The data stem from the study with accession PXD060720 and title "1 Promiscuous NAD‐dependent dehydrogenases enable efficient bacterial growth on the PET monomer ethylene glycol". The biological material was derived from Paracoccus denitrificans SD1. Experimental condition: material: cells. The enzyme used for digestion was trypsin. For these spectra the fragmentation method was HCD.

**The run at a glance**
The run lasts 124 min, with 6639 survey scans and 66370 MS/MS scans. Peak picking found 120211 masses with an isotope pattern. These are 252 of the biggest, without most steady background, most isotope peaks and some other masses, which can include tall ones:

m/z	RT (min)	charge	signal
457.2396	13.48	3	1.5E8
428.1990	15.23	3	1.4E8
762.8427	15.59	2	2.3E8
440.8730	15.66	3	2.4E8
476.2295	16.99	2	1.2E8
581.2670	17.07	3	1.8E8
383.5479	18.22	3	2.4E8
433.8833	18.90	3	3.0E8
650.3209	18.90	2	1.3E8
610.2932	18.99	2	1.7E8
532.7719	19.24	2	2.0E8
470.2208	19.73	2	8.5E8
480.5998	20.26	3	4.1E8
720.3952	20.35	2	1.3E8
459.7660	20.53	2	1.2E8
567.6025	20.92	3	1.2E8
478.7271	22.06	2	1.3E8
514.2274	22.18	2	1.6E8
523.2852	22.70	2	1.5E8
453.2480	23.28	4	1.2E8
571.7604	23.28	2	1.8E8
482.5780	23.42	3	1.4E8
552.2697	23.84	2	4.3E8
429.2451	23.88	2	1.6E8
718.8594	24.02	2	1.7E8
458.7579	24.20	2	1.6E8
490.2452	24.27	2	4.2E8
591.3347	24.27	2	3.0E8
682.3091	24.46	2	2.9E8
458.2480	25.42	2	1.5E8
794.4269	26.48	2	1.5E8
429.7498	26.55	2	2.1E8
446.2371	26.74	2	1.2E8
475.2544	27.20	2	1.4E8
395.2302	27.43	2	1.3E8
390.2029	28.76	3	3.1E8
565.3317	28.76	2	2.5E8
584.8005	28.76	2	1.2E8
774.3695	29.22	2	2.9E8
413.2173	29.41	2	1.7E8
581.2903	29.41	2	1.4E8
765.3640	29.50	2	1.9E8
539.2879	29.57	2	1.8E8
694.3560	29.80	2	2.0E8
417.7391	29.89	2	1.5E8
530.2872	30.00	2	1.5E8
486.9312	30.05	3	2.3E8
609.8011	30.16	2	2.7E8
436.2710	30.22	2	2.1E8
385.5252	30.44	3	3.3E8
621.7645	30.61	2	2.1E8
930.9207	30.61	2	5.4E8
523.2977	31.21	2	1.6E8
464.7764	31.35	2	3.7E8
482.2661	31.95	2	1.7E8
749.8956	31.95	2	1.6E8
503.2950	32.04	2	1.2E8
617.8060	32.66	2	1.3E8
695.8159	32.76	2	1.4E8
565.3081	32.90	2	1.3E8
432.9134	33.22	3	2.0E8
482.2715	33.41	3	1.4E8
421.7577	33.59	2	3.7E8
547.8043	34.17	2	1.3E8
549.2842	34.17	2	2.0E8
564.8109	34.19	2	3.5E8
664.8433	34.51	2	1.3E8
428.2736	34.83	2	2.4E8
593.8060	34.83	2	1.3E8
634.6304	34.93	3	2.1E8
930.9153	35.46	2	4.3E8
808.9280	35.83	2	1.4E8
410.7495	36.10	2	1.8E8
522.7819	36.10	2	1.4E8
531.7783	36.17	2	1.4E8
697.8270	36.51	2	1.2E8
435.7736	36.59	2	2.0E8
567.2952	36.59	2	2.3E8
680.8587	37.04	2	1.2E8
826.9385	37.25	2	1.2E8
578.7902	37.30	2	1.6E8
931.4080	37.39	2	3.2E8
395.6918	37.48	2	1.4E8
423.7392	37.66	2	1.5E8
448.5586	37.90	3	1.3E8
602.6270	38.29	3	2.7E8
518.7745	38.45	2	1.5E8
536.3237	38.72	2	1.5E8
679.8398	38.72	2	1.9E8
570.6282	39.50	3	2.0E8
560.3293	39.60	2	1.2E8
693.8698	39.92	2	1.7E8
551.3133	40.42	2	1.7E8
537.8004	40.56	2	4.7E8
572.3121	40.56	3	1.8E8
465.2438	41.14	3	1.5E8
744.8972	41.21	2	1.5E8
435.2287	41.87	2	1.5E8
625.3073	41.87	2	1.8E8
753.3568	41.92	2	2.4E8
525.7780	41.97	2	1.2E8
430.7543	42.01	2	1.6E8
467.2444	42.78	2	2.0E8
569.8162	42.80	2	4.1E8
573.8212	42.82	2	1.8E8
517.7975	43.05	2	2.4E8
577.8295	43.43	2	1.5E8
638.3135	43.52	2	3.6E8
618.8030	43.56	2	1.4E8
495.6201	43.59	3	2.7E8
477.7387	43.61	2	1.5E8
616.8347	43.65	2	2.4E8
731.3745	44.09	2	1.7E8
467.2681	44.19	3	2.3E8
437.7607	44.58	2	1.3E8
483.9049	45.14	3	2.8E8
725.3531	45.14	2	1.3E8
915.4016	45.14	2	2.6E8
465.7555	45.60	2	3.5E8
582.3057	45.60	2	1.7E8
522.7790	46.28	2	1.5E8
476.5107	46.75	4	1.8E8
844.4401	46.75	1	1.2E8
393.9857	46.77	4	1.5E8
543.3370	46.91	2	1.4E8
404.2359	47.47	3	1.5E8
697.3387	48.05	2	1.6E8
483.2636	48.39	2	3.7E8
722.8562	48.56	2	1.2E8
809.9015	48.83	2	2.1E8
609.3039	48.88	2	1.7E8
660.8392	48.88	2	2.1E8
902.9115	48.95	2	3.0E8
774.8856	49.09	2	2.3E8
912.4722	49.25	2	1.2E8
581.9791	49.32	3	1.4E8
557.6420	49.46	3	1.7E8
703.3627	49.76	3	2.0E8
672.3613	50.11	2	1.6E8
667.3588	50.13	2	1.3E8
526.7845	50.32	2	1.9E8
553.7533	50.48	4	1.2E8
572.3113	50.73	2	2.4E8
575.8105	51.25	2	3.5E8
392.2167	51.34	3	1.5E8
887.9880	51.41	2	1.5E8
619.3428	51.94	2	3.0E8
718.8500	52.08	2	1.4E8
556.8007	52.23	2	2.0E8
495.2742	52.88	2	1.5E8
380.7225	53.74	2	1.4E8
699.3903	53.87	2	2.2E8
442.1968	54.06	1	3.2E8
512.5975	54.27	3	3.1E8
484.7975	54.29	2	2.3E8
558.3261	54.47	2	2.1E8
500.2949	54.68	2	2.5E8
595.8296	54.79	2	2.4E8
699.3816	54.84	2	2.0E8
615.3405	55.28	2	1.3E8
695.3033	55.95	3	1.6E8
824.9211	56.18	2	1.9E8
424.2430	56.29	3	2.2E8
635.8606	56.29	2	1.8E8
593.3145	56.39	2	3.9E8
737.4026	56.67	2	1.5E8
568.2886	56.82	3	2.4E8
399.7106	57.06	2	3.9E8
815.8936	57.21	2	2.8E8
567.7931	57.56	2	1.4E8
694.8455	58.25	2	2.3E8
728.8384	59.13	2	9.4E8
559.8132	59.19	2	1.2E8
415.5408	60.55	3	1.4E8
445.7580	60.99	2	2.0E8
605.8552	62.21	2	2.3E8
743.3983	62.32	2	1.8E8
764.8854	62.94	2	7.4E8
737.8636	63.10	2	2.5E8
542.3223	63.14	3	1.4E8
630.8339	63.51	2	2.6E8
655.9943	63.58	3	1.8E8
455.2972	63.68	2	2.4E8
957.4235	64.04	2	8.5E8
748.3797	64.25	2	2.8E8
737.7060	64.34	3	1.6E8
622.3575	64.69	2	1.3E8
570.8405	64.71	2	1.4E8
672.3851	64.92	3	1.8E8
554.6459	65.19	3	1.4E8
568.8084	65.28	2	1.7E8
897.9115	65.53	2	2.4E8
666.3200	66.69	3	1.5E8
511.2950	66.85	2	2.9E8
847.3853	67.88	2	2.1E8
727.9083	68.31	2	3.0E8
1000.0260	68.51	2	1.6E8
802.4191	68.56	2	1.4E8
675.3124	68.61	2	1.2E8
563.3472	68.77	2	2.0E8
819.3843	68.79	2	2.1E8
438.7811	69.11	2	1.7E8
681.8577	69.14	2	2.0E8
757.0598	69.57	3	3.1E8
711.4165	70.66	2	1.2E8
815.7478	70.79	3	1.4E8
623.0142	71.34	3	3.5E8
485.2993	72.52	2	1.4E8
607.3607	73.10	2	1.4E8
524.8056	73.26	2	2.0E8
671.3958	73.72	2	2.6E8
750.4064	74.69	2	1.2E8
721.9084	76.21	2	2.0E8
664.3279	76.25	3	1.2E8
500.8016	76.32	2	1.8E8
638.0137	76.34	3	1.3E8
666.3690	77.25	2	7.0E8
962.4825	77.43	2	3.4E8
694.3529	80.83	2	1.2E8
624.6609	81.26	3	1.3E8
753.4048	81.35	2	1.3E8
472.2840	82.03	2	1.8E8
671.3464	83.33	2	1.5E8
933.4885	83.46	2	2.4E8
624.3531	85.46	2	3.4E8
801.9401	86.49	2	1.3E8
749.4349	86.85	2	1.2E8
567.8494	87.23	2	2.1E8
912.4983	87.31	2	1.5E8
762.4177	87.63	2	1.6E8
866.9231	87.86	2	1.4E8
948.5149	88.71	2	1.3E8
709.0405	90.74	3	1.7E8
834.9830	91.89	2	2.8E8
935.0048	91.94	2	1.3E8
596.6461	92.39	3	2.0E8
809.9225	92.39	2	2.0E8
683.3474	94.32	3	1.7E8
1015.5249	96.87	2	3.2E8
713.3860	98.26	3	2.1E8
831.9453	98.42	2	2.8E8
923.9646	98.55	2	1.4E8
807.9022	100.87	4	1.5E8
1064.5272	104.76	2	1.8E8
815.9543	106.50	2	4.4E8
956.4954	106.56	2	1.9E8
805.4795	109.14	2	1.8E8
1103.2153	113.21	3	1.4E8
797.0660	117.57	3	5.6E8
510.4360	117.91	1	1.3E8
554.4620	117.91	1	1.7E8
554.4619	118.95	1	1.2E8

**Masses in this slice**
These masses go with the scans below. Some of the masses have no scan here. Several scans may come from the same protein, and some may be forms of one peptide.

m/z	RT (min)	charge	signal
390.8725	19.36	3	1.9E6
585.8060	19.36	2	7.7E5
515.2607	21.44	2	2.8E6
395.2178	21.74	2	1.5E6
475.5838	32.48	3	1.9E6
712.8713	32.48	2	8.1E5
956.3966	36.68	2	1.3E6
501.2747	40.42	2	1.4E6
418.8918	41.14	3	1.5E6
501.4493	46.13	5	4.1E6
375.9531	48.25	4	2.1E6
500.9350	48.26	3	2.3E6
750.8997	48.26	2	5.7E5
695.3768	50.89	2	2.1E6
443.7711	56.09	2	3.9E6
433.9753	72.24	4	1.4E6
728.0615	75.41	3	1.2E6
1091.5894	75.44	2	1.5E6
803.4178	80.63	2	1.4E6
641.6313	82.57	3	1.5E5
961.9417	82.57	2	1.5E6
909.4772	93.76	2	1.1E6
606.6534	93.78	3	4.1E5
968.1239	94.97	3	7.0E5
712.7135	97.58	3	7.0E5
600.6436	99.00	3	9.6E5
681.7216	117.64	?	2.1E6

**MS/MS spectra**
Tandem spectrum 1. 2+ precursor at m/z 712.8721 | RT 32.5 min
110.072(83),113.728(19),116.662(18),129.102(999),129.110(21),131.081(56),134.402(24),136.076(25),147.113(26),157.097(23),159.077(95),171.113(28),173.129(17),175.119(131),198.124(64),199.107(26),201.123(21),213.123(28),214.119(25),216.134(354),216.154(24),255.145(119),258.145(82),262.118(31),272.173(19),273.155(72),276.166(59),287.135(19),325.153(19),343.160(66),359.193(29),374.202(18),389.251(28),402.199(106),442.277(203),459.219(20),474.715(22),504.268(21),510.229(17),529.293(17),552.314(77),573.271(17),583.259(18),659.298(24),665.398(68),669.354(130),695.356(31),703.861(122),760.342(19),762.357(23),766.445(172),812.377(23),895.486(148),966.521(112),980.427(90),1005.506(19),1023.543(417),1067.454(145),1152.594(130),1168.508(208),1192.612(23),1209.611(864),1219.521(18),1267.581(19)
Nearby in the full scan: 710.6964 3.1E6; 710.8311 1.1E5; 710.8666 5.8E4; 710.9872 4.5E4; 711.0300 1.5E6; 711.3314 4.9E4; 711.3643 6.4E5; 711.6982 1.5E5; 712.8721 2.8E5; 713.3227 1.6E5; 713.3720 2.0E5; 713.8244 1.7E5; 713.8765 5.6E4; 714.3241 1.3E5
Peptide call: SKGEGAETLYLTR
Match confidence: 99%
Protein: Pyruvate, phosphate dikinase (Pden_0541, A1AZF9)
What each peak is: 136.076 = imm Y | 175.119 = y1 | 198.124 = b2-H2O | 199.107 = b2-NH3 | 216.134 = b2 | 255.145 = b3-H2O | 273.155 = b3 | 276.166 = y2 | 374.202 = a4 | 389.251 = y3 | 402.199 = b4 | 459.219 = b5 | 552.314 = y4 | 659.298 = b7 | 665.398 = y5 | 669.354 = y12^2 | 703.861 = precursor-H2O^2 | 760.342 = b8 | 766.445 = y6 | 895.486 = y7 | 966.521 = y8 | 1023.543 = y9 | 1152.594 = y10 | 1209.611 = y11

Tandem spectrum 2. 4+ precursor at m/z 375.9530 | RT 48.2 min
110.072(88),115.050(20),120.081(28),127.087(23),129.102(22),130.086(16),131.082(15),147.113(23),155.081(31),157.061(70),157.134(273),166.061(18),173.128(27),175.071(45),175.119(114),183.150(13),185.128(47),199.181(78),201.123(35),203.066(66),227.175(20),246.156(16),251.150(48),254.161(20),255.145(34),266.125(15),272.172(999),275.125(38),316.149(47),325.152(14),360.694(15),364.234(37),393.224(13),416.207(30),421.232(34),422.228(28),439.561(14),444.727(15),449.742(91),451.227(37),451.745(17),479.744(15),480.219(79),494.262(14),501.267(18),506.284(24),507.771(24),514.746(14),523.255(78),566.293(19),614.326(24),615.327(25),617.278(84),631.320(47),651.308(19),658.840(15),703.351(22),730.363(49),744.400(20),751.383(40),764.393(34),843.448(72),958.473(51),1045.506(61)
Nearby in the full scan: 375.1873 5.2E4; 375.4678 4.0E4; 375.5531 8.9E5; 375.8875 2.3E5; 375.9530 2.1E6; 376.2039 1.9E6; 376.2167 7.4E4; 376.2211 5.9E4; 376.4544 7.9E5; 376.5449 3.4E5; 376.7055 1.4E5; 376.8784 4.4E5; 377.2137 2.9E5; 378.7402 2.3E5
Peptide call: ALSDLLHHQVDPR
Match confidence: 99%
Protein: Pyruvate, phosphate dikinase (Pden_0541, A1AZF9)
What each peak is: 110.072 = imm H | 157.134 = a2 | 173.128 = LS-CO internal | 175.071 = SD-CO internal | 175.119 = y1 | 185.128 = b2 | 199.181 = LL-CO internal | 201.123 = LS internal | 203.066 = SD internal | 227.175 = LL internal | 251.150 = LH internal | 254.161 = y2-H2O | 255.145 = y2-NH3 | 266.125 = HQ internal | 272.172 = y2 | 275.125 = HH internal | 316.149 = LSD internal | 364.234 = LLH internal | 439.561 = y11^3 | 444.727 = y7^2 | 480.219 = HQVD internal | 501.267 = y8^2 | 614.326 = y5 | 658.840 = y11^2 | 751.383 = y6

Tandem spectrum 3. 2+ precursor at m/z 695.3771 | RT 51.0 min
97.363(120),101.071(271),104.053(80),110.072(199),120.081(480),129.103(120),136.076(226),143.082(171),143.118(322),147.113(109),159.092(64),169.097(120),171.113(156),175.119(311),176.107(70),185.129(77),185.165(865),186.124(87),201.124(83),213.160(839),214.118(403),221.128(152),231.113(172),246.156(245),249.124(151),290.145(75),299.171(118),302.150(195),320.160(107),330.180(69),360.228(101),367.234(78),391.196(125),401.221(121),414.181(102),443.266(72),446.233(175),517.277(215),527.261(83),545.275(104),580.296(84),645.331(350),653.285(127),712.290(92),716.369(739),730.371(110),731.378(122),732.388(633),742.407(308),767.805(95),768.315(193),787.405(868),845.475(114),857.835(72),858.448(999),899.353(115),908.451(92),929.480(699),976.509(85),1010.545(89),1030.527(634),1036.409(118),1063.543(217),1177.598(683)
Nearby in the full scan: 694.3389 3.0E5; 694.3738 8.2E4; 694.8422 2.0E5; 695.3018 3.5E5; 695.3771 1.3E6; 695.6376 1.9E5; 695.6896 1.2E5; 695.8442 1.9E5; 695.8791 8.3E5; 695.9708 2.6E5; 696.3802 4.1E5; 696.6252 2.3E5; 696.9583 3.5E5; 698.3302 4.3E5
Peptide call: IVFTAAAAQAAEAR
Match confidence: 99%
Protein: Pyruvate, phosphate dikinase (Pden_0541, A1AZF9)
What each peak is: 101.071 = imm Q | 120.081 = imm F | 143.082 = AA internal | 175.119 = y1 | 185.165 = a2 | 213.160 = b2 | 214.118 = AAA internal | 221.128 = FT-CO internal | 231.113 = FT-H2O internal | 246.156 = y2 | 249.124 = FT internal | 302.150 = FTA-H2O internal | 320.160 = FTA internal | 360.228 = b3 | 391.196 = FTAA internal | 443.266 = b4-H2O | 446.233 = y4 | 517.277 = y5 | 580.296 = y12-H2O^2 | 645.331 = y6 | 716.369 = y7 | 787.405 = y8 | 858.448 = y9 | 929.480 = y10 | 1030.527 = y11 | 1177.598 = y12

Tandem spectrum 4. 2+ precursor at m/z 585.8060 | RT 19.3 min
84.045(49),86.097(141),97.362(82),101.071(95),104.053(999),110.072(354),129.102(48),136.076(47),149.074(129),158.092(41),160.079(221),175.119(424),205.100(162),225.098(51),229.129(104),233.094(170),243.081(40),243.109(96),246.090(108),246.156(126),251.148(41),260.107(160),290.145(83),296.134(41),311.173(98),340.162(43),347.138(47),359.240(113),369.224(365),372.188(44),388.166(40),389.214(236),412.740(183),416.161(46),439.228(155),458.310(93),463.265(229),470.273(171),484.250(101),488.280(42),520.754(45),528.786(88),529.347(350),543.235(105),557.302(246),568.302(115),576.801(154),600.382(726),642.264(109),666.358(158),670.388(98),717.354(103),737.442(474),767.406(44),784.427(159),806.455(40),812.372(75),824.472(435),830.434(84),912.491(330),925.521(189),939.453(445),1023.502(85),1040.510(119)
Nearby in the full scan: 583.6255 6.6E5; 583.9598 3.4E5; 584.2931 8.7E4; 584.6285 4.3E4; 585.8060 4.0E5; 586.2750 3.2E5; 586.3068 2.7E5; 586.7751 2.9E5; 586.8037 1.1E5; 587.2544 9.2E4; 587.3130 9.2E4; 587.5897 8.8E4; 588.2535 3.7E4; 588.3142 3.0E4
Peptide call: GGMTSHAAVIAR
Match confidence: 99%
Protein: Pyruvate, phosphate dikinase (Pden_0541, A1AZF9)
What each peak is: 86.097 = imm L/I | 104.053 = imm M | 110.072 = imm H | 158.092 = y1-NH3 | 175.119 = y1 | 205.100 = MT-CO internal | 225.098 = SH internal | 229.129 = y2-NH3 | 233.094 = MT internal | 246.090 = b3 | 246.156 = y2 | 296.134 = SHA internal | 347.138 = b4 | 359.240 = y3 | 369.224 = y7^2 | 412.740 = y8^2 | 416.161 = b5-H2O | 458.310 = y4 | 463.265 = y9^2 | 528.786 = y10^2 | 529.347 = y5 | 576.801 = precursor-H2O^2 | 600.382 = y6 | 642.264 = b7 | 737.442 = y7 | 806.455 = y8-H2O | 812.372 = b9 | 824.472 = y8 | 925.521 = y9

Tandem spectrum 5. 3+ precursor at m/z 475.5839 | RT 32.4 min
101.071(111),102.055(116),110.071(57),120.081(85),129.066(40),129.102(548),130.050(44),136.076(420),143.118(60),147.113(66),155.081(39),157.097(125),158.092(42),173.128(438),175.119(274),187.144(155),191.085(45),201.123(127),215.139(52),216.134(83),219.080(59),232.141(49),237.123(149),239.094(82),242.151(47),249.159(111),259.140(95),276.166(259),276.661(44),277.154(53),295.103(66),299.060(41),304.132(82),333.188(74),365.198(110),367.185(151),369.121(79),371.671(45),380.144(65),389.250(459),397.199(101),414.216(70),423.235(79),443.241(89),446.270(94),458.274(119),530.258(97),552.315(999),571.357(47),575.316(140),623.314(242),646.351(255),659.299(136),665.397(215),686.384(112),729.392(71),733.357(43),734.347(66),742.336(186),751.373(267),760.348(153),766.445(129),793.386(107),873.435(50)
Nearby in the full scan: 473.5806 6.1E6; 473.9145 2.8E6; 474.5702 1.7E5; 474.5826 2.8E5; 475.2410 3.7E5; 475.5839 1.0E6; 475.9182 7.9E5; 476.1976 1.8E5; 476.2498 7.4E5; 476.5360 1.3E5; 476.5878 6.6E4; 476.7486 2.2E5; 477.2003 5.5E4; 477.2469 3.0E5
Same neutral mass as scan 1, at another charge and at about the same time. Recurring here: scan 1's b7, b8, y1, y2, y3, y4, y5 and y6.
Peptide call: SKGEGAETLYLTR
Match confidence: 98%
Protein: Pyruvate, phosphate dikinase (Pden_0541, A1AZF9)
What each peak is: 101.071 = GA-CO internal | 102.055 = imm E | 129.066 = GA internal | 136.076 = imm Y | 158.092 = y1-NH3 | 175.119 = y1 | 187.144 = TL-CO internal | 215.139 = TL internal | 216.134 = b2 | 249.159 = LY-CO internal | 259.140 = y2-NH3 | 276.166 = y2 | 276.661 = y4^2 | 277.154 = LY internal | 371.671 = b8-H2O^2 | 389.250 = y3 | 530.258 = b6 | 552.315 = y4 | 659.299 = b7 | 665.397 = y5 | 742.336 = b8-H2O | 760.348 = b8 | 766.445 = y6 | 873.435 = b9
Another precursor seems to contribute: GVM[+15.9949]AELTGR, charge 2, m/z 475.24; its peaks: 157.097 = b2 | 232.141 = y2 | 304.132 = b3 | 333.188 = y3 | 446.270 = y4 | 575.316 = y5 | 646.351 = y6 | 793.386 = y7

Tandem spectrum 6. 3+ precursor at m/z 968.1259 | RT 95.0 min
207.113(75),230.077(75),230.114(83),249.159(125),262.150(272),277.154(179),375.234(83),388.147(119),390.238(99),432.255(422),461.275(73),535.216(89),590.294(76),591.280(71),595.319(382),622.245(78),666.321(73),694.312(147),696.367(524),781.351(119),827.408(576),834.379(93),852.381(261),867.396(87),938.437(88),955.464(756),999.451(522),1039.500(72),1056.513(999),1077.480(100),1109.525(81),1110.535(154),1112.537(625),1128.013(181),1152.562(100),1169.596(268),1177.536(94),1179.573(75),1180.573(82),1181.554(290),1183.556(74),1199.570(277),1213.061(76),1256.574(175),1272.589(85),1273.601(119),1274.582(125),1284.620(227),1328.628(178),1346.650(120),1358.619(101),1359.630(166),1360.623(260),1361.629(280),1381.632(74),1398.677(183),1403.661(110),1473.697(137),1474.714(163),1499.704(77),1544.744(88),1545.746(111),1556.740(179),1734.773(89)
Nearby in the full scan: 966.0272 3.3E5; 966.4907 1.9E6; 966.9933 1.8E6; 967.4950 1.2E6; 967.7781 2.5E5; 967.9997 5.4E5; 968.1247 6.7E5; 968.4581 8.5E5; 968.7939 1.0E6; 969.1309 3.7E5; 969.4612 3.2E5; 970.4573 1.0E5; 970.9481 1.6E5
Peptide call: AGDIAEHSAFLSFGTNDLTQMTYGLSR
Match confidence: 99%
Protein: Pyruvate, phosphate dikinase (Pden_0541, A1AZF9)
What each peak is: 230.077 = ND internal | 230.114 = TQ internal | 262.150 = y2 | 375.234 = y3 | 388.147 = GTND internal | 432.255 = y4 | 591.280 = b12-H2O^2 | 595.319 = y5 | 666.321 = a7 | 694.312 = b7 | 696.367 = y6 | 781.351 = b8 | 827.408 = y7 | 834.379 = b9-H2O | 852.381 = b9 | 867.396 = b17^2 | 938.437 = y8-NH3 | 955.464 = y8 | 999.451 = b10 | 1056.513 = y9 | 1112.537 = b11 | 1152.562 = y10-NH3 | 1169.596 = y10 | 1181.554 = b12-H2O | 1199.570 = b12 | 1273.601 = y23^2 | 1284.620 = y11 | 1328.628 = b13-H2O | 1381.632 = y12-NH3 | 1398.677 = y12 | 1403.661 = b14 | 1499.704 = y13 | 1556.740 = y14

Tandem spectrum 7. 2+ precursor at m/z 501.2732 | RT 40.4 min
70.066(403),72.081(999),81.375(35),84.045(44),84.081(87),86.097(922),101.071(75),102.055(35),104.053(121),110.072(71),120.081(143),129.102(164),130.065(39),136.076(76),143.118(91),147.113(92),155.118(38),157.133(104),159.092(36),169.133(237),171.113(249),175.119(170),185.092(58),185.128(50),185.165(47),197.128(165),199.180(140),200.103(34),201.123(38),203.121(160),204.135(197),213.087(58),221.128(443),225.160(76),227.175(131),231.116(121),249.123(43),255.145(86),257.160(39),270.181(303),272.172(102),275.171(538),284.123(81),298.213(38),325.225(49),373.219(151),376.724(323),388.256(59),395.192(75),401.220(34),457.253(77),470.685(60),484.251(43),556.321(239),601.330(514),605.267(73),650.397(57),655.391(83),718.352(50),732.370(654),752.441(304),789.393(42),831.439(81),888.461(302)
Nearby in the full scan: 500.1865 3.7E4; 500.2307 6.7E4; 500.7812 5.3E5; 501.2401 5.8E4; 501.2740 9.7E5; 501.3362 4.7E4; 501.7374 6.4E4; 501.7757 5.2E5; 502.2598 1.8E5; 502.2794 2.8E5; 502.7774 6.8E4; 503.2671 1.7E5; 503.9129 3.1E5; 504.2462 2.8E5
Peptide call: LGVMVETPR
Match confidence: 90%
Protein: Pyruvate, phosphate dikinase (Pden_0541, A1AZF9)
What each peak is: 70.066 = imm P | 72.081 = imm V | 84.045 = imm E-H2O | 86.097 = imm L/I | 102.055 = imm E | 104.053 = imm M | 143.118 = a2 | 171.113 = b2 | 175.119 = y1 | 203.121 = VM-CO internal | 231.116 = VM internal | 255.145 = y2-NH3 | 270.181 = b3 | 272.172 = y2 | 373.219 = y3 | 401.220 = b4 | 484.251 = y4-H2O | 601.330 = y5 | 732.370 = y6 | 831.439 = y7 | 888.461 = y8
Another precursor seems to contribute: TFPVVNPAR, charge 2, m/z 500.78; its peaks: 249.123 = b2 | 457.253 = y4 | 556.321 = y5 | 655.391 = y6 | 752.441 = y7

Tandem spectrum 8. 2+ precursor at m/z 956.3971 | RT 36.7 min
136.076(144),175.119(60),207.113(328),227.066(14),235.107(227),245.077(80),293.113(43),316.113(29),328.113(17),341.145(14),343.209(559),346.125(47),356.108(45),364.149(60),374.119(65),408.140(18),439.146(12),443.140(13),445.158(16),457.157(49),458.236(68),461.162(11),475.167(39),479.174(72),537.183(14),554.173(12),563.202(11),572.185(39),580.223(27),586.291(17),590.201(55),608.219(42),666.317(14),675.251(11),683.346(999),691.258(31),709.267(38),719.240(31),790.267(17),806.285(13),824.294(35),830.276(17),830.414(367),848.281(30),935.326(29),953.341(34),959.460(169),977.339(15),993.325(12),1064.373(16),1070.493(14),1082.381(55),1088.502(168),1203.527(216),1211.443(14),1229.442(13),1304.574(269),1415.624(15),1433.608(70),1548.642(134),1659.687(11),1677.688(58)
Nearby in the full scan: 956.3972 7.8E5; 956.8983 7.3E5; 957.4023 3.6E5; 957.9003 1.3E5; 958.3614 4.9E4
Peptide call: AYEDETDEEFPQDPAR
Match confidence: 99%
Protein: Pyruvate, phosphate dikinase (Pden_0541, A1AZF9)
What each peak is: 136.076 = imm Y | 175.119 = y1 | 207.113 = a2 | 227.066 = ED-H2O internal | 235.107 = b2 | 245.077 = ED internal | 293.113 = YE internal | 328.113 = DET-H2O internal | 341.145 = PQD internal | 343.209 = y3 | 346.125 = DET internal | 356.108 = EDE-H2O internal | 364.149 = b3 | 374.119 = EDE internal | 408.140 = YED internal | 458.236 = y4 | 461.162 = b4-H2O | 475.167 = EDET internal | 479.174 = b4 | 537.183 = YEDE internal | 580.223 = a5 | 586.291 = y5 | 608.219 = b5 | 666.317 = y6-NH3 | 683.346 = y6 | 691.258 = b6-H2O | 709.267 = b6 | 806.285 = b7-H2O | 824.294 = b7 | 830.414 = y7 | 935.326 = b8-H2O | 953.341 = b8 | 959.460 = y8 | 1064.373 = b9-H2O | 1070.493 = y9-H2O | 1082.381 = b9 | 1088.502 = y9 | 1203.527 = y10 | 1211.443 = b10-H2O | 1229.442 = b10 | 1304.574 = y11 | 1433.608 = y12 | 1548.642 = y13 | 1659.687 = y14-H2O | 1677.688 = y14

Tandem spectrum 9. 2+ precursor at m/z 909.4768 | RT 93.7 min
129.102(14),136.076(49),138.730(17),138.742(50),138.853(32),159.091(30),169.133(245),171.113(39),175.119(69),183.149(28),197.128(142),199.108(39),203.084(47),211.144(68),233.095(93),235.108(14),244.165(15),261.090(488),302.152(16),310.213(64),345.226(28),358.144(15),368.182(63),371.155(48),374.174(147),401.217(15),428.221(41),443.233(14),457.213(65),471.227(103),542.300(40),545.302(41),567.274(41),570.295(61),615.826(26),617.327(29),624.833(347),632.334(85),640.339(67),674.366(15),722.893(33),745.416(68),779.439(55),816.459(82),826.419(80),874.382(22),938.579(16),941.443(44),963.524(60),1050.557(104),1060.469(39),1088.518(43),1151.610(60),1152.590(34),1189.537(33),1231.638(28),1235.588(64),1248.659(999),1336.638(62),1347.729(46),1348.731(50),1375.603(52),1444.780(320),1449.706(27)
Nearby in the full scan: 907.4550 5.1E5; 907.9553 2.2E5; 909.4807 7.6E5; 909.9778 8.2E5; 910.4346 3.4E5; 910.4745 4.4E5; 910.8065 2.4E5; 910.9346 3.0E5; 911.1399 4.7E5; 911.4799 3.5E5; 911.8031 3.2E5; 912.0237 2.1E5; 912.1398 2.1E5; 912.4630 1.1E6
Peptide call: MELPVPTSFALSAEAVR
Match confidence: 99%
Protein: Pyruvate, phosphate dikinase (Pden_0541, A1AZF9)
What each peak is: 169.133 = PV-CO internal | 171.113 = AV internal | 175.119 = y1 | 183.149 = LP-CO internal | 197.128 = PV internal | 199.108 = PT internal | 211.144 = LP internal | 233.095 = a2 | 235.108 = SF internal | 261.090 = b2 | 310.213 = LPV internal | 345.226 = y3 | 374.174 = b3 | 443.233 = a4 | 471.227 = b4 | 542.300 = a5 | 545.302 = y5 | 570.295 = b5 | 615.826 = y12-H2O^2 | 617.327 = PTSFAL internal | 624.833 = y12^2 | 632.334 = y6 | 674.366 = y13^2 | 722.893 = y14^2 | 745.416 = y7 | 779.439 = y15^2 | 816.459 = y8 | 963.524 = y9 | 1050.557 = y10 | 1151.610 = y11 | 1231.638 = y12-NH3 | 1248.659 = y12 | 1347.729 = y13 | 1348.731 = y13 M+1 | 1444.780 = y14

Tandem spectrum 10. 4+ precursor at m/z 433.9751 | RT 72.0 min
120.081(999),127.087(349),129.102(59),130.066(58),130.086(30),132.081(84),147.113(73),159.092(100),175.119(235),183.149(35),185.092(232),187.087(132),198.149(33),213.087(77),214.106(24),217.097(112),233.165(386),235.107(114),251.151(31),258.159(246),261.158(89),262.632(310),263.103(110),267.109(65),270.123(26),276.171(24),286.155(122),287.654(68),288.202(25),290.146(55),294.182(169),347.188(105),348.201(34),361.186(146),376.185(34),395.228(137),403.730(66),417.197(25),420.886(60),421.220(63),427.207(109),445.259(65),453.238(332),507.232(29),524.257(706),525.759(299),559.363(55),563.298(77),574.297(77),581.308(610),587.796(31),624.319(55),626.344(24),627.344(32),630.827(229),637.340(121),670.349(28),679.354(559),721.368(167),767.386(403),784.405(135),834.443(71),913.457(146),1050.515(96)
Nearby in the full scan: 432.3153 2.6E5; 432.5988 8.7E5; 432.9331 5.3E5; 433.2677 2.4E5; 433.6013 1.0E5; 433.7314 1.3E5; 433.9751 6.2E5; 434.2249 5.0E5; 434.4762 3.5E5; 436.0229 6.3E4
Peptide call: LFDPPLHEFLPHDR
Match confidence: 99%
Protein: Pyruvate, phosphate dikinase (Pden_0541, A1AZF9)
What each peak is: 120.081 = imm F | 175.119 = y1 | 185.092 = DP-CO internal | 213.087 = DP internal | 214.106 = y3^2 | 233.165 = a2 | 235.107 = FD-CO internal | 251.151 = LH internal | 261.158 = b2 | 262.632 = y4^2 | 263.103 = FD internal | 267.109 = HE internal | 290.146 = y2 | 348.201 = PLH internal | 376.185 = b3 | 420.886 = y10^3 | 421.220 = y10^3 M+1 | 427.207 = y3 | 445.259 = PPLH internal | 453.238 = y11^3 | 507.232 = y4-NH3 | 524.257 = y4 | 525.759 = y8^2 | 574.297 = PPLHE internal | 630.827 = y10^2 | 637.340 = y5 | 670.349 = y11-H2O^2 | 679.354 = y11^2 | 721.368 = PPLHEF internal | 767.386 = y6-NH3 | 784.405 = y6 | 913.457 = y7 | 1050.515 = y8

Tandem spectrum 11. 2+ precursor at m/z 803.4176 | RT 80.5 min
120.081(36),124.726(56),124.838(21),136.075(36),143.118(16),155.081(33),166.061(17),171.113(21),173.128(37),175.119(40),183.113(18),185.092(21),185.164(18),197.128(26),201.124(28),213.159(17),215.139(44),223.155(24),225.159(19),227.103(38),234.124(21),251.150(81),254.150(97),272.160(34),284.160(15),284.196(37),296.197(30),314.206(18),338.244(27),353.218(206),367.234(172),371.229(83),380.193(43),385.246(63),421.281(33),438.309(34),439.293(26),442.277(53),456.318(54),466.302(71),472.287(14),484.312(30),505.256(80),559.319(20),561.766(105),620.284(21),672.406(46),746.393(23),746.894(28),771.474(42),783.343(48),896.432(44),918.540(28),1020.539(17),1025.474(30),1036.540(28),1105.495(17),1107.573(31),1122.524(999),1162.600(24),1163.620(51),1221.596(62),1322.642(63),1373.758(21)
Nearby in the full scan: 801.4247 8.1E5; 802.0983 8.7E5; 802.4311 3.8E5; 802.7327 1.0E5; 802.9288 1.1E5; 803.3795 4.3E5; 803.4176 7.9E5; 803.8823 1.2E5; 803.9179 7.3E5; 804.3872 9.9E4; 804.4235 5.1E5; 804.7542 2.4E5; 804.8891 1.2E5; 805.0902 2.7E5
Peptide call: LGITVPEIYDMQAR
Match confidence: 99%
Protein: Pyruvate, phosphate dikinase (Pden_0541, A1AZF9)
What each peak is: 136.075 = imm Y | 143.118 = a2 | 171.113 = b2 | 173.128 = TV-CO internal | 175.119 = y1 | 183.113 = TV-H2O internal | 197.128 = VP internal | 201.124 = TV internal | 215.139 = IT internal | 227.103 = PE internal | 254.150 = GIT-H2O internal | 272.160 = GIT internal | 284.196 = b3 | 296.197 = ITV-H2O internal | 314.206 = ITV internal | 367.234 = b4-H2O | 371.229 = GITV internal | 385.246 = b4 | 456.318 = a5 | 466.302 = b5-H2O | 484.312 = b5 | 505.256 = y4 | 561.766 = y9^2 | 620.284 = y5 | 783.343 = y6 | 896.432 = y7 | 1025.474 = y8 | 1105.495 = y9-NH3 | 1122.524 = y9 | 1221.596 = y10 | 1322.642 = y11

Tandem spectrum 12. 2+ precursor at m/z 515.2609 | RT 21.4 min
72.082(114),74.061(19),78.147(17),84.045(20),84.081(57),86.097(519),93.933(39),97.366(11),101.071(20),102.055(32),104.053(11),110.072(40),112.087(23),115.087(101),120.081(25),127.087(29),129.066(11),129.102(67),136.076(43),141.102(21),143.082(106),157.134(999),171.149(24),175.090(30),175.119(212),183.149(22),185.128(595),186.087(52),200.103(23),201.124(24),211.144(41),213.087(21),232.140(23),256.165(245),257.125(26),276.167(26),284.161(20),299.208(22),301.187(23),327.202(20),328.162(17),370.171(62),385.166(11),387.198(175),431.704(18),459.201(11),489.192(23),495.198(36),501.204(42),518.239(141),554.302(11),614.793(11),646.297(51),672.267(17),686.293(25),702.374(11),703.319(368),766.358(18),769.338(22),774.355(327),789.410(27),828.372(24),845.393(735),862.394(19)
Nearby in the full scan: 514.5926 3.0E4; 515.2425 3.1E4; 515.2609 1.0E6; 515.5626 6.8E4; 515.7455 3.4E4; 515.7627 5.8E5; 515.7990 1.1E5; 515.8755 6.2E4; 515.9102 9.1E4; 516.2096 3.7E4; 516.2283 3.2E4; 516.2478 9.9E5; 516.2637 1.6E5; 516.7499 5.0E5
Peptide call: AIAAGQMPDR
Match confidence: 99%
Protein: Pyruvate, phosphate dikinase (Pden_0541, A1AZF9)
What each peak is: 84.045 = imm Q-NH3 | 86.097 = imm L/I | 101.071 = imm Q | 104.053 = imm M | 112.087 = imm R-NH3 | 115.087 = AA-CO internal | 129.066 = AG internal | 143.082 = AA internal | 157.134 = a2 | 175.119 = y1 | 185.128 = b2 | 186.087 = GQ internal | 200.103 = AAG internal | 213.087 = PD internal | 256.165 = b3 | 257.125 = AGQ internal | 299.208 = a4 | 327.202 = b4 | 328.162 = AAGQ internal | 370.171 = y3-NH3 | 387.198 = y3 | 518.239 = y4 | 646.297 = y5 | 686.293 = y6-NH3 | 703.319 = y6 | 774.355 = y7 | 828.372 = y8-NH3 | 845.393 = y8

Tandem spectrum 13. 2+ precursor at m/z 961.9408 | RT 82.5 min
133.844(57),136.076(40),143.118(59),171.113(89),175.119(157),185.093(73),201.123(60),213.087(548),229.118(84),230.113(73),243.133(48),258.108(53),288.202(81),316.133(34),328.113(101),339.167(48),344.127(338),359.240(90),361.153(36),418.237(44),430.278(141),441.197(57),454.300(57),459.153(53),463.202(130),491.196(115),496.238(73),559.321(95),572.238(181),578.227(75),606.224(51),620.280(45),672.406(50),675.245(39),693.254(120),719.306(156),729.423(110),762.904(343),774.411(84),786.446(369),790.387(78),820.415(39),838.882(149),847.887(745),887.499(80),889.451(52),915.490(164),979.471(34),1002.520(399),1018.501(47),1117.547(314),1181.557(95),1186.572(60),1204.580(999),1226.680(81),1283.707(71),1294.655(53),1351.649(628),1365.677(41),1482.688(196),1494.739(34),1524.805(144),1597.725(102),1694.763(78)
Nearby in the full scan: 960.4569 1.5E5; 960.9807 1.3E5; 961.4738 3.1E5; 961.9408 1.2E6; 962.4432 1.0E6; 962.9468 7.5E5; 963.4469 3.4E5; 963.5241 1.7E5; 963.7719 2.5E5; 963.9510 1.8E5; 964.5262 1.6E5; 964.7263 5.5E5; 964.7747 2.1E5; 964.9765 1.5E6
Peptide call: LDPDMFSDSEGGLEAALR
Match confidence: 99%
Protein: Pyruvate, phosphate dikinase (Pden_0541, A1AZF9)
What each peak is: 143.118 = GL-CO internal | 171.113 = GL internal | 175.119 = y1 | 185.093 = DP-CO internal | 201.123 = a2 | 213.087 = DP internal | 229.118 = b2 | 243.133 = LE internal | 288.202 = y2 | 328.113 = DPD internal | 344.127 = PDM internal | 359.240 = y3 | 430.278 = y4 | 441.197 = b4 | 459.153 = DPDM internal | 491.196 = PDMF internal | 559.321 = y5 | 572.238 = b5 | 578.227 = PDMFS internal | 672.406 = y6 | 693.254 = PDMFSD internal | 719.306 = b6 | 729.423 = y7 | 786.446 = y8 | 838.882 = y16-H2O^2 | 847.887 = y16^2 | 915.490 = y9 | 1002.520 = y10 | 1117.547 = y11 | 1186.572 = y12-H2O | 1204.580 = y12 | 1351.649 = y13 | 1482.688 = y14 | 1597.725 = y15 | 1694.763 = y16

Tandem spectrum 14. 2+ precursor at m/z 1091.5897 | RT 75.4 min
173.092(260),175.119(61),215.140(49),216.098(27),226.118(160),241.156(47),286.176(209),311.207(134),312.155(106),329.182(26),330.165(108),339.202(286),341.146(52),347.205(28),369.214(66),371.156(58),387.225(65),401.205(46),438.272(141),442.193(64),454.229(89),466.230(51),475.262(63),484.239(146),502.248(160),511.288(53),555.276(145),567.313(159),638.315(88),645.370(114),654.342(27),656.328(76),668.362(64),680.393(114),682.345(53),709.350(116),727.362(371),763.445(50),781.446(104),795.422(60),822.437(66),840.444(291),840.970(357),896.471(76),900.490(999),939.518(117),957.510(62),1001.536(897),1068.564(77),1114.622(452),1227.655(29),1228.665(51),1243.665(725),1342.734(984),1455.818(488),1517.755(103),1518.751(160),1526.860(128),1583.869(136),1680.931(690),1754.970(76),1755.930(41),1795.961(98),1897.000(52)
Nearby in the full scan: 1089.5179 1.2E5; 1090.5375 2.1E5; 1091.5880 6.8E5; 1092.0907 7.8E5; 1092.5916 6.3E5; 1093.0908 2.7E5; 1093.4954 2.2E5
Peptide call: TALTDPGAIVEITPSAGIQTAR
Match confidence: 99%
Protein: Pyruvate, phosphate dikinase (Pden_0541, A1AZF9)
What each peak is: 173.092 = b2 | 175.119 = y1 | 215.140 = LT internal | 216.098 = SAG internal | 226.118 = PGA internal | 286.176 = b3 | 312.155 = LTD-H2O internal | 329.182 = SAGI internal | 330.165 = LTD internal | 339.202 = PGAI internal | 341.146 = DPGA internal | 347.205 = y3 | 369.214 = b4-H2O | 371.156 = TDPG internal | 387.225 = b4 | 401.205 = ALTD internal | 438.272 = PGAIV internal | 475.262 = y4 | 484.239 = b5-H2O | 502.248 = b5 | 567.313 = PGAIVE internal | 638.315 = b7-H2O | 645.370 = y6 | 656.328 = b7 | 709.350 = b8-H2O | 727.362 = b8 | 822.437 = b9-H2O | 840.444 = b9 | 840.970 = y17^2 | 900.490 = y9 | 939.518 = b10 | 1001.536 = y10 | 1068.564 = b11 | 1114.622 = y11 | 1243.665 = y12 | 1342.734 = y13 | 1455.818 = y14 | 1526.860 = y15 | 1583.869 = y16 | 1680.931 = y17 | 1795.961 = y18 | 1897.000 = y19

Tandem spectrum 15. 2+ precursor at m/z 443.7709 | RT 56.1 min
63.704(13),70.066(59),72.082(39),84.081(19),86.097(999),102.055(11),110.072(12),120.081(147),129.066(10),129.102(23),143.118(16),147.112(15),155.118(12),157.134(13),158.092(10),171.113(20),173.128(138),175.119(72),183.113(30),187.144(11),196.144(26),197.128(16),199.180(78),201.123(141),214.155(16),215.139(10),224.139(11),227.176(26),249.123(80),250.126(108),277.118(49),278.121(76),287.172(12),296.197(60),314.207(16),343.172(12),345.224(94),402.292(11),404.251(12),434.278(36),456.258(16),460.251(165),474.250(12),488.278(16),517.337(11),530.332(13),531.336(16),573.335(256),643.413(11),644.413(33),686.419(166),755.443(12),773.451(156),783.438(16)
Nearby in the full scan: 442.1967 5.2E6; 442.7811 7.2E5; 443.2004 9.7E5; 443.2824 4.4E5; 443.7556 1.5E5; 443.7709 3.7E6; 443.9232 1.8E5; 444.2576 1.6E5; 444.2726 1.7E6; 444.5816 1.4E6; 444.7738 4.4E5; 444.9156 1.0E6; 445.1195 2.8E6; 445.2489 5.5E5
Peptide call: LSIIDAVR
Match confidence: 99%
Protein: Pyruvate, phosphate dikinase (Pden_0541, A1AZF9)
What each peak is: 72.082 = imm V | 86.097 = imm L/I | 143.118 = AV-CO internal | 158.092 = y1-NH3 | 171.113 = AV internal | 173.128 = a2 | 175.119 = y1 | 183.113 = b2-H2O | 199.180 = II-CO internal | 201.123 = b2 | 227.176 = II internal | 287.172 = y5^2 | 296.197 = b3-H2O | 314.207 = b3 | 345.224 = y3 | 460.251 = y4 | 573.335 = y5 | 686.419 = y6 | 755.443 = y7-H2O | 773.451 = y7

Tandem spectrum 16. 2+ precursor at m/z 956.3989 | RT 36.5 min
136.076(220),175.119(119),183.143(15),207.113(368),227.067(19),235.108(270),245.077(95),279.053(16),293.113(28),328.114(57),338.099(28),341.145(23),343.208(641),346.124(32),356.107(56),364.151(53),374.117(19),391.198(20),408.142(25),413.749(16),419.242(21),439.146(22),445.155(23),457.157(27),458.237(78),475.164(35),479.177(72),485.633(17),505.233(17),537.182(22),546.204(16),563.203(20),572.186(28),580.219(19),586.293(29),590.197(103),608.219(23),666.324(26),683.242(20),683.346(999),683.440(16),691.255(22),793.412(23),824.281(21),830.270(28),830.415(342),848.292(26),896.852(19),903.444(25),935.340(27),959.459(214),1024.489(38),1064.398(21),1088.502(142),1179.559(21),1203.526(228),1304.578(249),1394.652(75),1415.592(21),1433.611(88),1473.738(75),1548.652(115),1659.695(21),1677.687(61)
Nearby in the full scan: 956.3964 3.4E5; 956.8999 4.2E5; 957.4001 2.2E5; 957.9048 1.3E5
Same precursor as scan 8 and at about the same time. The peaks in common include that scan's y7, y8, y9, y10, y11, y12, y13 and y14.
Peptide call: AYEDETDEEFPQDPAR
Match confidence: 99%
Protein: Pyruvate, phosphate dikinase (Pden_0541, A1AZF9)
What each peak is: 136.076 = imm Y | 175.119 = y1 | 207.113 = a2 | 227.067 = ED-H2O internal | 235.108 = b2 | 245.077 = ED internal | 293.113 = YE internal | 328.114 = DET-H2O internal | 341.145 = PQD internal | 343.208 = y3 | 346.124 = DET internal | 356.107 = EDE-H2O internal | 364.151 = b3 | 374.117 = EDE internal | 408.142 = YED internal | 458.237 = y4 | 475.164 = EDET internal | 479.177 = b4 | 537.182 = YEDE internal | 586.293 = y5 | 608.219 = b5 | 666.324 = y6-NH3 | 683.346 = y6 | 691.255 = b6-H2O | 830.415 = y7 | 959.459 = y8 | 1088.502 = y9 | 1203.526 = y10 | 1304.578 = y11 | 1433.611 = y12 | 1548.652 = y13 | 1677.687 = y14

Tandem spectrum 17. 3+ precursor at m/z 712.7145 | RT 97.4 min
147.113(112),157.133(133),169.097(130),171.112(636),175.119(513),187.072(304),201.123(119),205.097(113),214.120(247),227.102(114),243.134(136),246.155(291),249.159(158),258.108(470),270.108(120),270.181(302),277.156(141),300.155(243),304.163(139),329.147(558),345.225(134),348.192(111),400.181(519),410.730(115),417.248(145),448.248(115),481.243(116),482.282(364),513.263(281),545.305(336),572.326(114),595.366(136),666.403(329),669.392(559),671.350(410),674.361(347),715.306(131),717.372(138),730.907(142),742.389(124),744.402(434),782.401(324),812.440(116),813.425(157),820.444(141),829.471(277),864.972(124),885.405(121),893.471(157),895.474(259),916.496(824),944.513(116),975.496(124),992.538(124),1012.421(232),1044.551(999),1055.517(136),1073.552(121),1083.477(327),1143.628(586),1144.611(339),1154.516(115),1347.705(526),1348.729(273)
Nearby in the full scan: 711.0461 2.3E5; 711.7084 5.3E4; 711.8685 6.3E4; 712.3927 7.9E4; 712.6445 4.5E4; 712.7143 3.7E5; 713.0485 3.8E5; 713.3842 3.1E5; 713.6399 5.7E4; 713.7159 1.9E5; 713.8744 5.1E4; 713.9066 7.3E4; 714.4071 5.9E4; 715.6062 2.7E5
Peptide call: AAADAIYLGFVQSYAIHVAR
Match confidence: 99%
Protein: Pyruvate, phosphate dikinase (Pden_0541, A1AZF9)
What each peak is: 171.112 = LG internal | 175.119 = y1 | 187.072 = AD internal | 205.097 = GF internal | 214.120 = b3 | 246.155 = y2 | 249.159 = IY-CO internal | 258.108 = AAD internal | 277.156 = IY internal | 300.155 = DAI internal | 329.147 = b4 | 345.225 = y3 | 348.192 = AIY internal | 400.181 = b5 | 481.243 = YLGF internal | 482.282 = y4 | 513.263 = b6 | 572.326 = y10^2 | 595.366 = y5 | 666.403 = y6 | 674.361 = y12^2 | 730.907 = y13^2 | 812.440 = y14^2 | 829.471 = y7 | 895.474 = y16-H2O^2 | 916.496 = y8 | 975.496 = b10-H2O | 1044.551 = y9 | 1143.628 = y10 | 1347.705 = y12
Another precursor seems to contribute: KPELDAQLVAESIAQQLER, charge 3, m/z 713.38; its peaks: 304.163 = y2 | 417.248 = y3 | 545.305 = y4 | 744.402 = y6 | 782.401 = b7 | 944.513 = y8 | 1073.552 = y9

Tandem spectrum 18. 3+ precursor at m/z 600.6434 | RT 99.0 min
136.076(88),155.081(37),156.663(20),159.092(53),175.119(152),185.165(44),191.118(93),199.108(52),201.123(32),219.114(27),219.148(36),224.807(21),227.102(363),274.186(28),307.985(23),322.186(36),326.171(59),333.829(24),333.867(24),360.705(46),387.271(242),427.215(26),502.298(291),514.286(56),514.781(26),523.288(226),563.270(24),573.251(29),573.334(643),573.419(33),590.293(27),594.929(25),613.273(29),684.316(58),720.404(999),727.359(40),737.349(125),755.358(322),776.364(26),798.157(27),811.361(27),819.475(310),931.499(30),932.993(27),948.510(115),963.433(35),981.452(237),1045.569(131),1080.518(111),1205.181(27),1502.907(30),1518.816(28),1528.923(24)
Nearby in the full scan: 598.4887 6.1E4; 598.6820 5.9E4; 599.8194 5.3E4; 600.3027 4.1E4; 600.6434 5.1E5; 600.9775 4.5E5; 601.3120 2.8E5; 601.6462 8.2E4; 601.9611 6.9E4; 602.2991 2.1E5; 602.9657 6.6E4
Peptide call: GPSLEEAAPEVFADLVR
Match confidence: 99%
Protein: Pyruvate, phosphate dikinase (Pden_0541, A1AZF9)
What each peak is: 155.081 = b2 | 175.119 = y1 | 191.118 = FA-CO internal | 199.108 = PE-CO internal | 201.123 = SL internal | 219.114 = FA internal | 227.102 = PE internal | 274.186 = y2 | 326.171 = PEV internal | 360.705 = y6^2 | 387.271 = y3 | 427.215 = PSLE internal | 502.298 = y4 | 514.286 = y9-H2O^2 | 514.781 = y9-NH3^2 | 523.288 = y9^2 | 573.334 = y5 | 613.273 = b6 | 684.316 = b7 | 720.404 = y6 | 727.359 = a8 | 737.349 = b8-H2O | 755.358 = b8 | 819.475 = y7 | 931.499 = y8-NH3 | 948.510 = y8 | 963.433 = b10-H2O | 981.452 = b10 | 1045.569 = y9 | 1080.518 = b11

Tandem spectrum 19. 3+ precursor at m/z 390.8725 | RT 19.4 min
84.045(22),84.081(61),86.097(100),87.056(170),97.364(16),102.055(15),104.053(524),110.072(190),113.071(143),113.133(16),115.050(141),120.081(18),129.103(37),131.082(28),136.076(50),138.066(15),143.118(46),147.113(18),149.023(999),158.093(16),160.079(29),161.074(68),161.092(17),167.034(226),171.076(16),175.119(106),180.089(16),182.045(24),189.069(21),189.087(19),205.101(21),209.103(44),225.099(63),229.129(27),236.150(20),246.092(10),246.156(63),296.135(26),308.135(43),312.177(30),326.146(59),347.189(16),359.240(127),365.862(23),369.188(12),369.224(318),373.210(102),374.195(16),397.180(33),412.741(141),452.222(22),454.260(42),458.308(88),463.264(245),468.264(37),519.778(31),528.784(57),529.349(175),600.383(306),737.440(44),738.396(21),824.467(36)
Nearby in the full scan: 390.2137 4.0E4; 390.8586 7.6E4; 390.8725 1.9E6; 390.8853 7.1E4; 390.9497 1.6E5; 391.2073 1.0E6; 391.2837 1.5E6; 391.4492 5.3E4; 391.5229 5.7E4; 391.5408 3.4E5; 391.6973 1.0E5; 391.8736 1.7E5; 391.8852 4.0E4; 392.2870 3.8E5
Same neutral mass as scan 4, at another charge and at about the same time. Recurring here: scan 4's y5, y6, y7, y7^2, y8, y8^2, y9^2 and y10^2.
Peptide call: GGMTSHAAVIAR
Match confidence: 99%
Protein: Pyruvate, phosphate dikinase (Pden_0541, A1AZF9)
What each peak is: 86.097 = imm L/I | 87.056 = a2 | 104.053 = imm M | 110.072 = imm H | 115.050 = b2 | 158.093 = y1-NH3 | 161.074 = GM-CO internal | 161.092 = TS-CO internal | 171.076 = TS-H2O internal | 175.119 = y1 | 189.069 = GM internal | 189.087 = TS internal | 209.103 = HA internal | 225.099 = SH internal | 229.129 = y2-NH3 | 246.092 = b3 | 246.156 = y2 | 296.135 = SHA internal | 308.135 = TSH-H2O internal | 326.146 = TSH internal | 359.240 = y3 | 369.224 = y7^2 | 397.180 = TSHA internal | 412.741 = y8^2 | 454.260 = y9-H2O^2 | 458.308 = y4 | 463.264 = y9^2 | 519.778 = y10-H2O^2 | 528.784 = y10^2 | 529.349 = y5 | 600.383 = y6 | 737.440 = y7 | 824.467 = y8

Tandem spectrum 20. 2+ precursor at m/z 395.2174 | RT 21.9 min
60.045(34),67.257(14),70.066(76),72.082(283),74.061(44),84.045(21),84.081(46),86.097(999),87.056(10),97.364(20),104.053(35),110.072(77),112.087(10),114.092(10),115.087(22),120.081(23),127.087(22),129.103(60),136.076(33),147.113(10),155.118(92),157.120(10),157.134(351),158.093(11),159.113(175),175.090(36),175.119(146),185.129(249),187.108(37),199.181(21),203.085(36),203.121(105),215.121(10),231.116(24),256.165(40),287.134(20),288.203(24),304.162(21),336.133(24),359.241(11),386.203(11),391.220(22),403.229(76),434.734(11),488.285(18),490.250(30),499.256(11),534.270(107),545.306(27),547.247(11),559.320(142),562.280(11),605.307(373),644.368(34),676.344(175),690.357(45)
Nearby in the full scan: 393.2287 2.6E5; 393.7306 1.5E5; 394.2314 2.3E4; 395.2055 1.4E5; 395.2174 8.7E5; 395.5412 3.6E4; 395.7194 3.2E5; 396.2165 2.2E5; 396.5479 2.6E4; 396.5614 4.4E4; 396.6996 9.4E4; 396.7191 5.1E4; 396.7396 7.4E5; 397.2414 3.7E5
Peptide call: LAAMVER
Match confidence: 99%
Protein: Pyruvate, phosphate dikinase (Pden_0541, A1AZF9)
What each peak is: 72.082 = imm V | 84.045 = imm E-H2O | 86.097 = imm L/I | 104.053 = imm M | 112.087 = imm R-NH3 | 157.134 = a2 | 158.093 = y1-NH3 | 175.090 = AM-CO internal | 175.119 = y1 | 185.129 = b2 | 203.085 = AM internal | 203.121 = MV-CO internal | 231.116 = MV internal | 256.165 = b3 | 287.134 = y2-NH3 | 304.162 = y2 | 386.203 = y3-NH3 | 403.229 = y3 | 534.270 = y4 | 605.307 = y5 | 676.344 = y6

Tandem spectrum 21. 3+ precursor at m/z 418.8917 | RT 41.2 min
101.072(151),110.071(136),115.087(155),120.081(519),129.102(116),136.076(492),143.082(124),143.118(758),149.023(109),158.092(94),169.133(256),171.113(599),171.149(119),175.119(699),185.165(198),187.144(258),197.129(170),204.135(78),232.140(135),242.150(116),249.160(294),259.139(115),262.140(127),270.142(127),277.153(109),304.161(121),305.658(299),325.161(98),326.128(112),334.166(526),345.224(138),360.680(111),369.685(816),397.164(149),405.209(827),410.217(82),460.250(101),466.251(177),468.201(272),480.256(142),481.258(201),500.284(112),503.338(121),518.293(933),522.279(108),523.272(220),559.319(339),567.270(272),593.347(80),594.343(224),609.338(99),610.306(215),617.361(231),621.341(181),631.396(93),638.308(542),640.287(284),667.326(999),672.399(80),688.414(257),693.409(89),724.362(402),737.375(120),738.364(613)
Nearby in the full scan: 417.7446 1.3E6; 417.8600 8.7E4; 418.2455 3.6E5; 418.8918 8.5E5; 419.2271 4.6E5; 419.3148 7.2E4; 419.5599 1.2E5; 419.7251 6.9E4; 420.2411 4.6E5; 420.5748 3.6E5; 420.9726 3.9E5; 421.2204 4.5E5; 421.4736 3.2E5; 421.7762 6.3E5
Peptide call: GMHAAVAVLTER
Match confidence: 99%
Protein: Pyruvate, phosphate dikinase (Pden_0541, A1AZF9)
What each peak is: 110.071 = imm H | 158.092 = y1-NH3 | 175.119 = y1 | 242.150 = AAV internal | 304.161 = y2 | 326.128 = b3 | 397.164 = b4 | 405.209 = y3 | 468.201 = b5 | 500.284 = y4-H2O | 518.293 = y4 | 567.270 = b6 | 617.361 = y5 | 638.308 = b7 | 737.375 = b8

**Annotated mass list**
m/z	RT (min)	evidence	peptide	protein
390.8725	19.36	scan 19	GGMTSHAAVIAR	Pyruvate, phosphate dikinase (A1AZF9)
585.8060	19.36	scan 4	GGMTSHAAVIAR	Pyruvate, phosphate dikinase (A1AZF9)
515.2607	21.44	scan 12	AIAAGQMPDR	Pyruvate, phosphate dikinase (A1AZF9)
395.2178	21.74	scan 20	LAAMVER	Pyruvate, phosphate dikinase (A1AZF9)
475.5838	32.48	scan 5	SKGEGAETLYLTR	Pyruvate, phosphate dikinase (A1AZF9)
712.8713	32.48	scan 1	SKGEGAETLYLTR	Pyruvate, phosphate dikinase (A1AZF9)
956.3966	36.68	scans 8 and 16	AYEDETDEEFPQDPAR	Pyruvate, phosphate dikinase (A1AZF9)
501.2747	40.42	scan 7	LGVMVETPR	Pyruvate, phosphate dikinase (A1AZF9)
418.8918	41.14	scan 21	GMHAAVAVLTER	Pyruvate, phosphate dikinase (A1AZF9)
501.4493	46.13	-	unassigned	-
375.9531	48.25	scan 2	ALSDLLHHQVDPR	Pyruvate, phosphate dikinase (A1AZF9)
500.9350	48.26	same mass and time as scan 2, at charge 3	ALSDLLHHQVDPR	Pyruvate, phosphate dikinase (A1AZF9)
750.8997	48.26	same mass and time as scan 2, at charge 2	ALSDLLHHQVDPR	Pyruvate, phosphate dikinase (A1AZF9)
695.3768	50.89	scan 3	IVFTAAAAQAAEAR	Pyruvate, phosphate dikinase (A1AZF9)
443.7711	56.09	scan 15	LSIIDAVR	Pyruvate, phosphate dikinase (A1AZF9)
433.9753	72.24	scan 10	LFDPPLHEFLPHDR	Pyruvate, phosphate dikinase (A1AZF9)
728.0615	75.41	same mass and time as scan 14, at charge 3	TALTDPGAIVEITPSAGIQTAR	Pyruvate, phosphate dikinase (A1AZF9)
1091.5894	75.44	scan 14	TALTDPGAIVEITPSAGIQTAR	Pyruvate, phosphate dikinase (A1AZF9)
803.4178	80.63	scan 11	LGITVPEIYDMQAR	Pyruvate, phosphate dikinase (A1AZF9)
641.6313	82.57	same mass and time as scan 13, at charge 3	LDPDMFSDSEGGLEAALR	Pyruvate, phosphate dikinase (A1AZF9)
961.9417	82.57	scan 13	LDPDMFSDSEGGLEAALR	Pyruvate, phosphate dikinase (A1AZF9)
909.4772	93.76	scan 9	MELPVPTSFALSAEAVR	Pyruvate, phosphate dikinase (A1AZF9)
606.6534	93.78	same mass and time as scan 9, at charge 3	MELPVPTSFALSAEAVR	Pyruvate, phosphate dikinase (A1AZF9)
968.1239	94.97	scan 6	AGDIAEHSAFLSFGTNDLTQMTYGLSR	Pyruvate, phosphate dikinase (A1AZF9)
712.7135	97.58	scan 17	AAADAIYLGFVQSYAIHVAR	Pyruvate, phosphate dikinase (A1AZF9)
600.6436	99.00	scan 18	GPSLEEAAPEVFADLVR	Pyruvate, phosphate dikinase (A1AZF9)
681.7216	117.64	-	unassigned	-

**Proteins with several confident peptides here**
- Scans 1, 2, 3, 4, 5, 6, 7, 8, 9, 10, 11, 12, 13, 14, 15, 16, 17, 18, 19, 20 and 21: 18 peptides of Pyruvate, phosphate dikinase (Pden_0541, A1AZF9). These scans cover residues 2-23, 37-63, 66-72, 114-167, 245-257, 261-277, 301-308, 342-354, 375-388, 406-429, 586-599, 637-650, 707-715 and 720-746 of its 853 residues.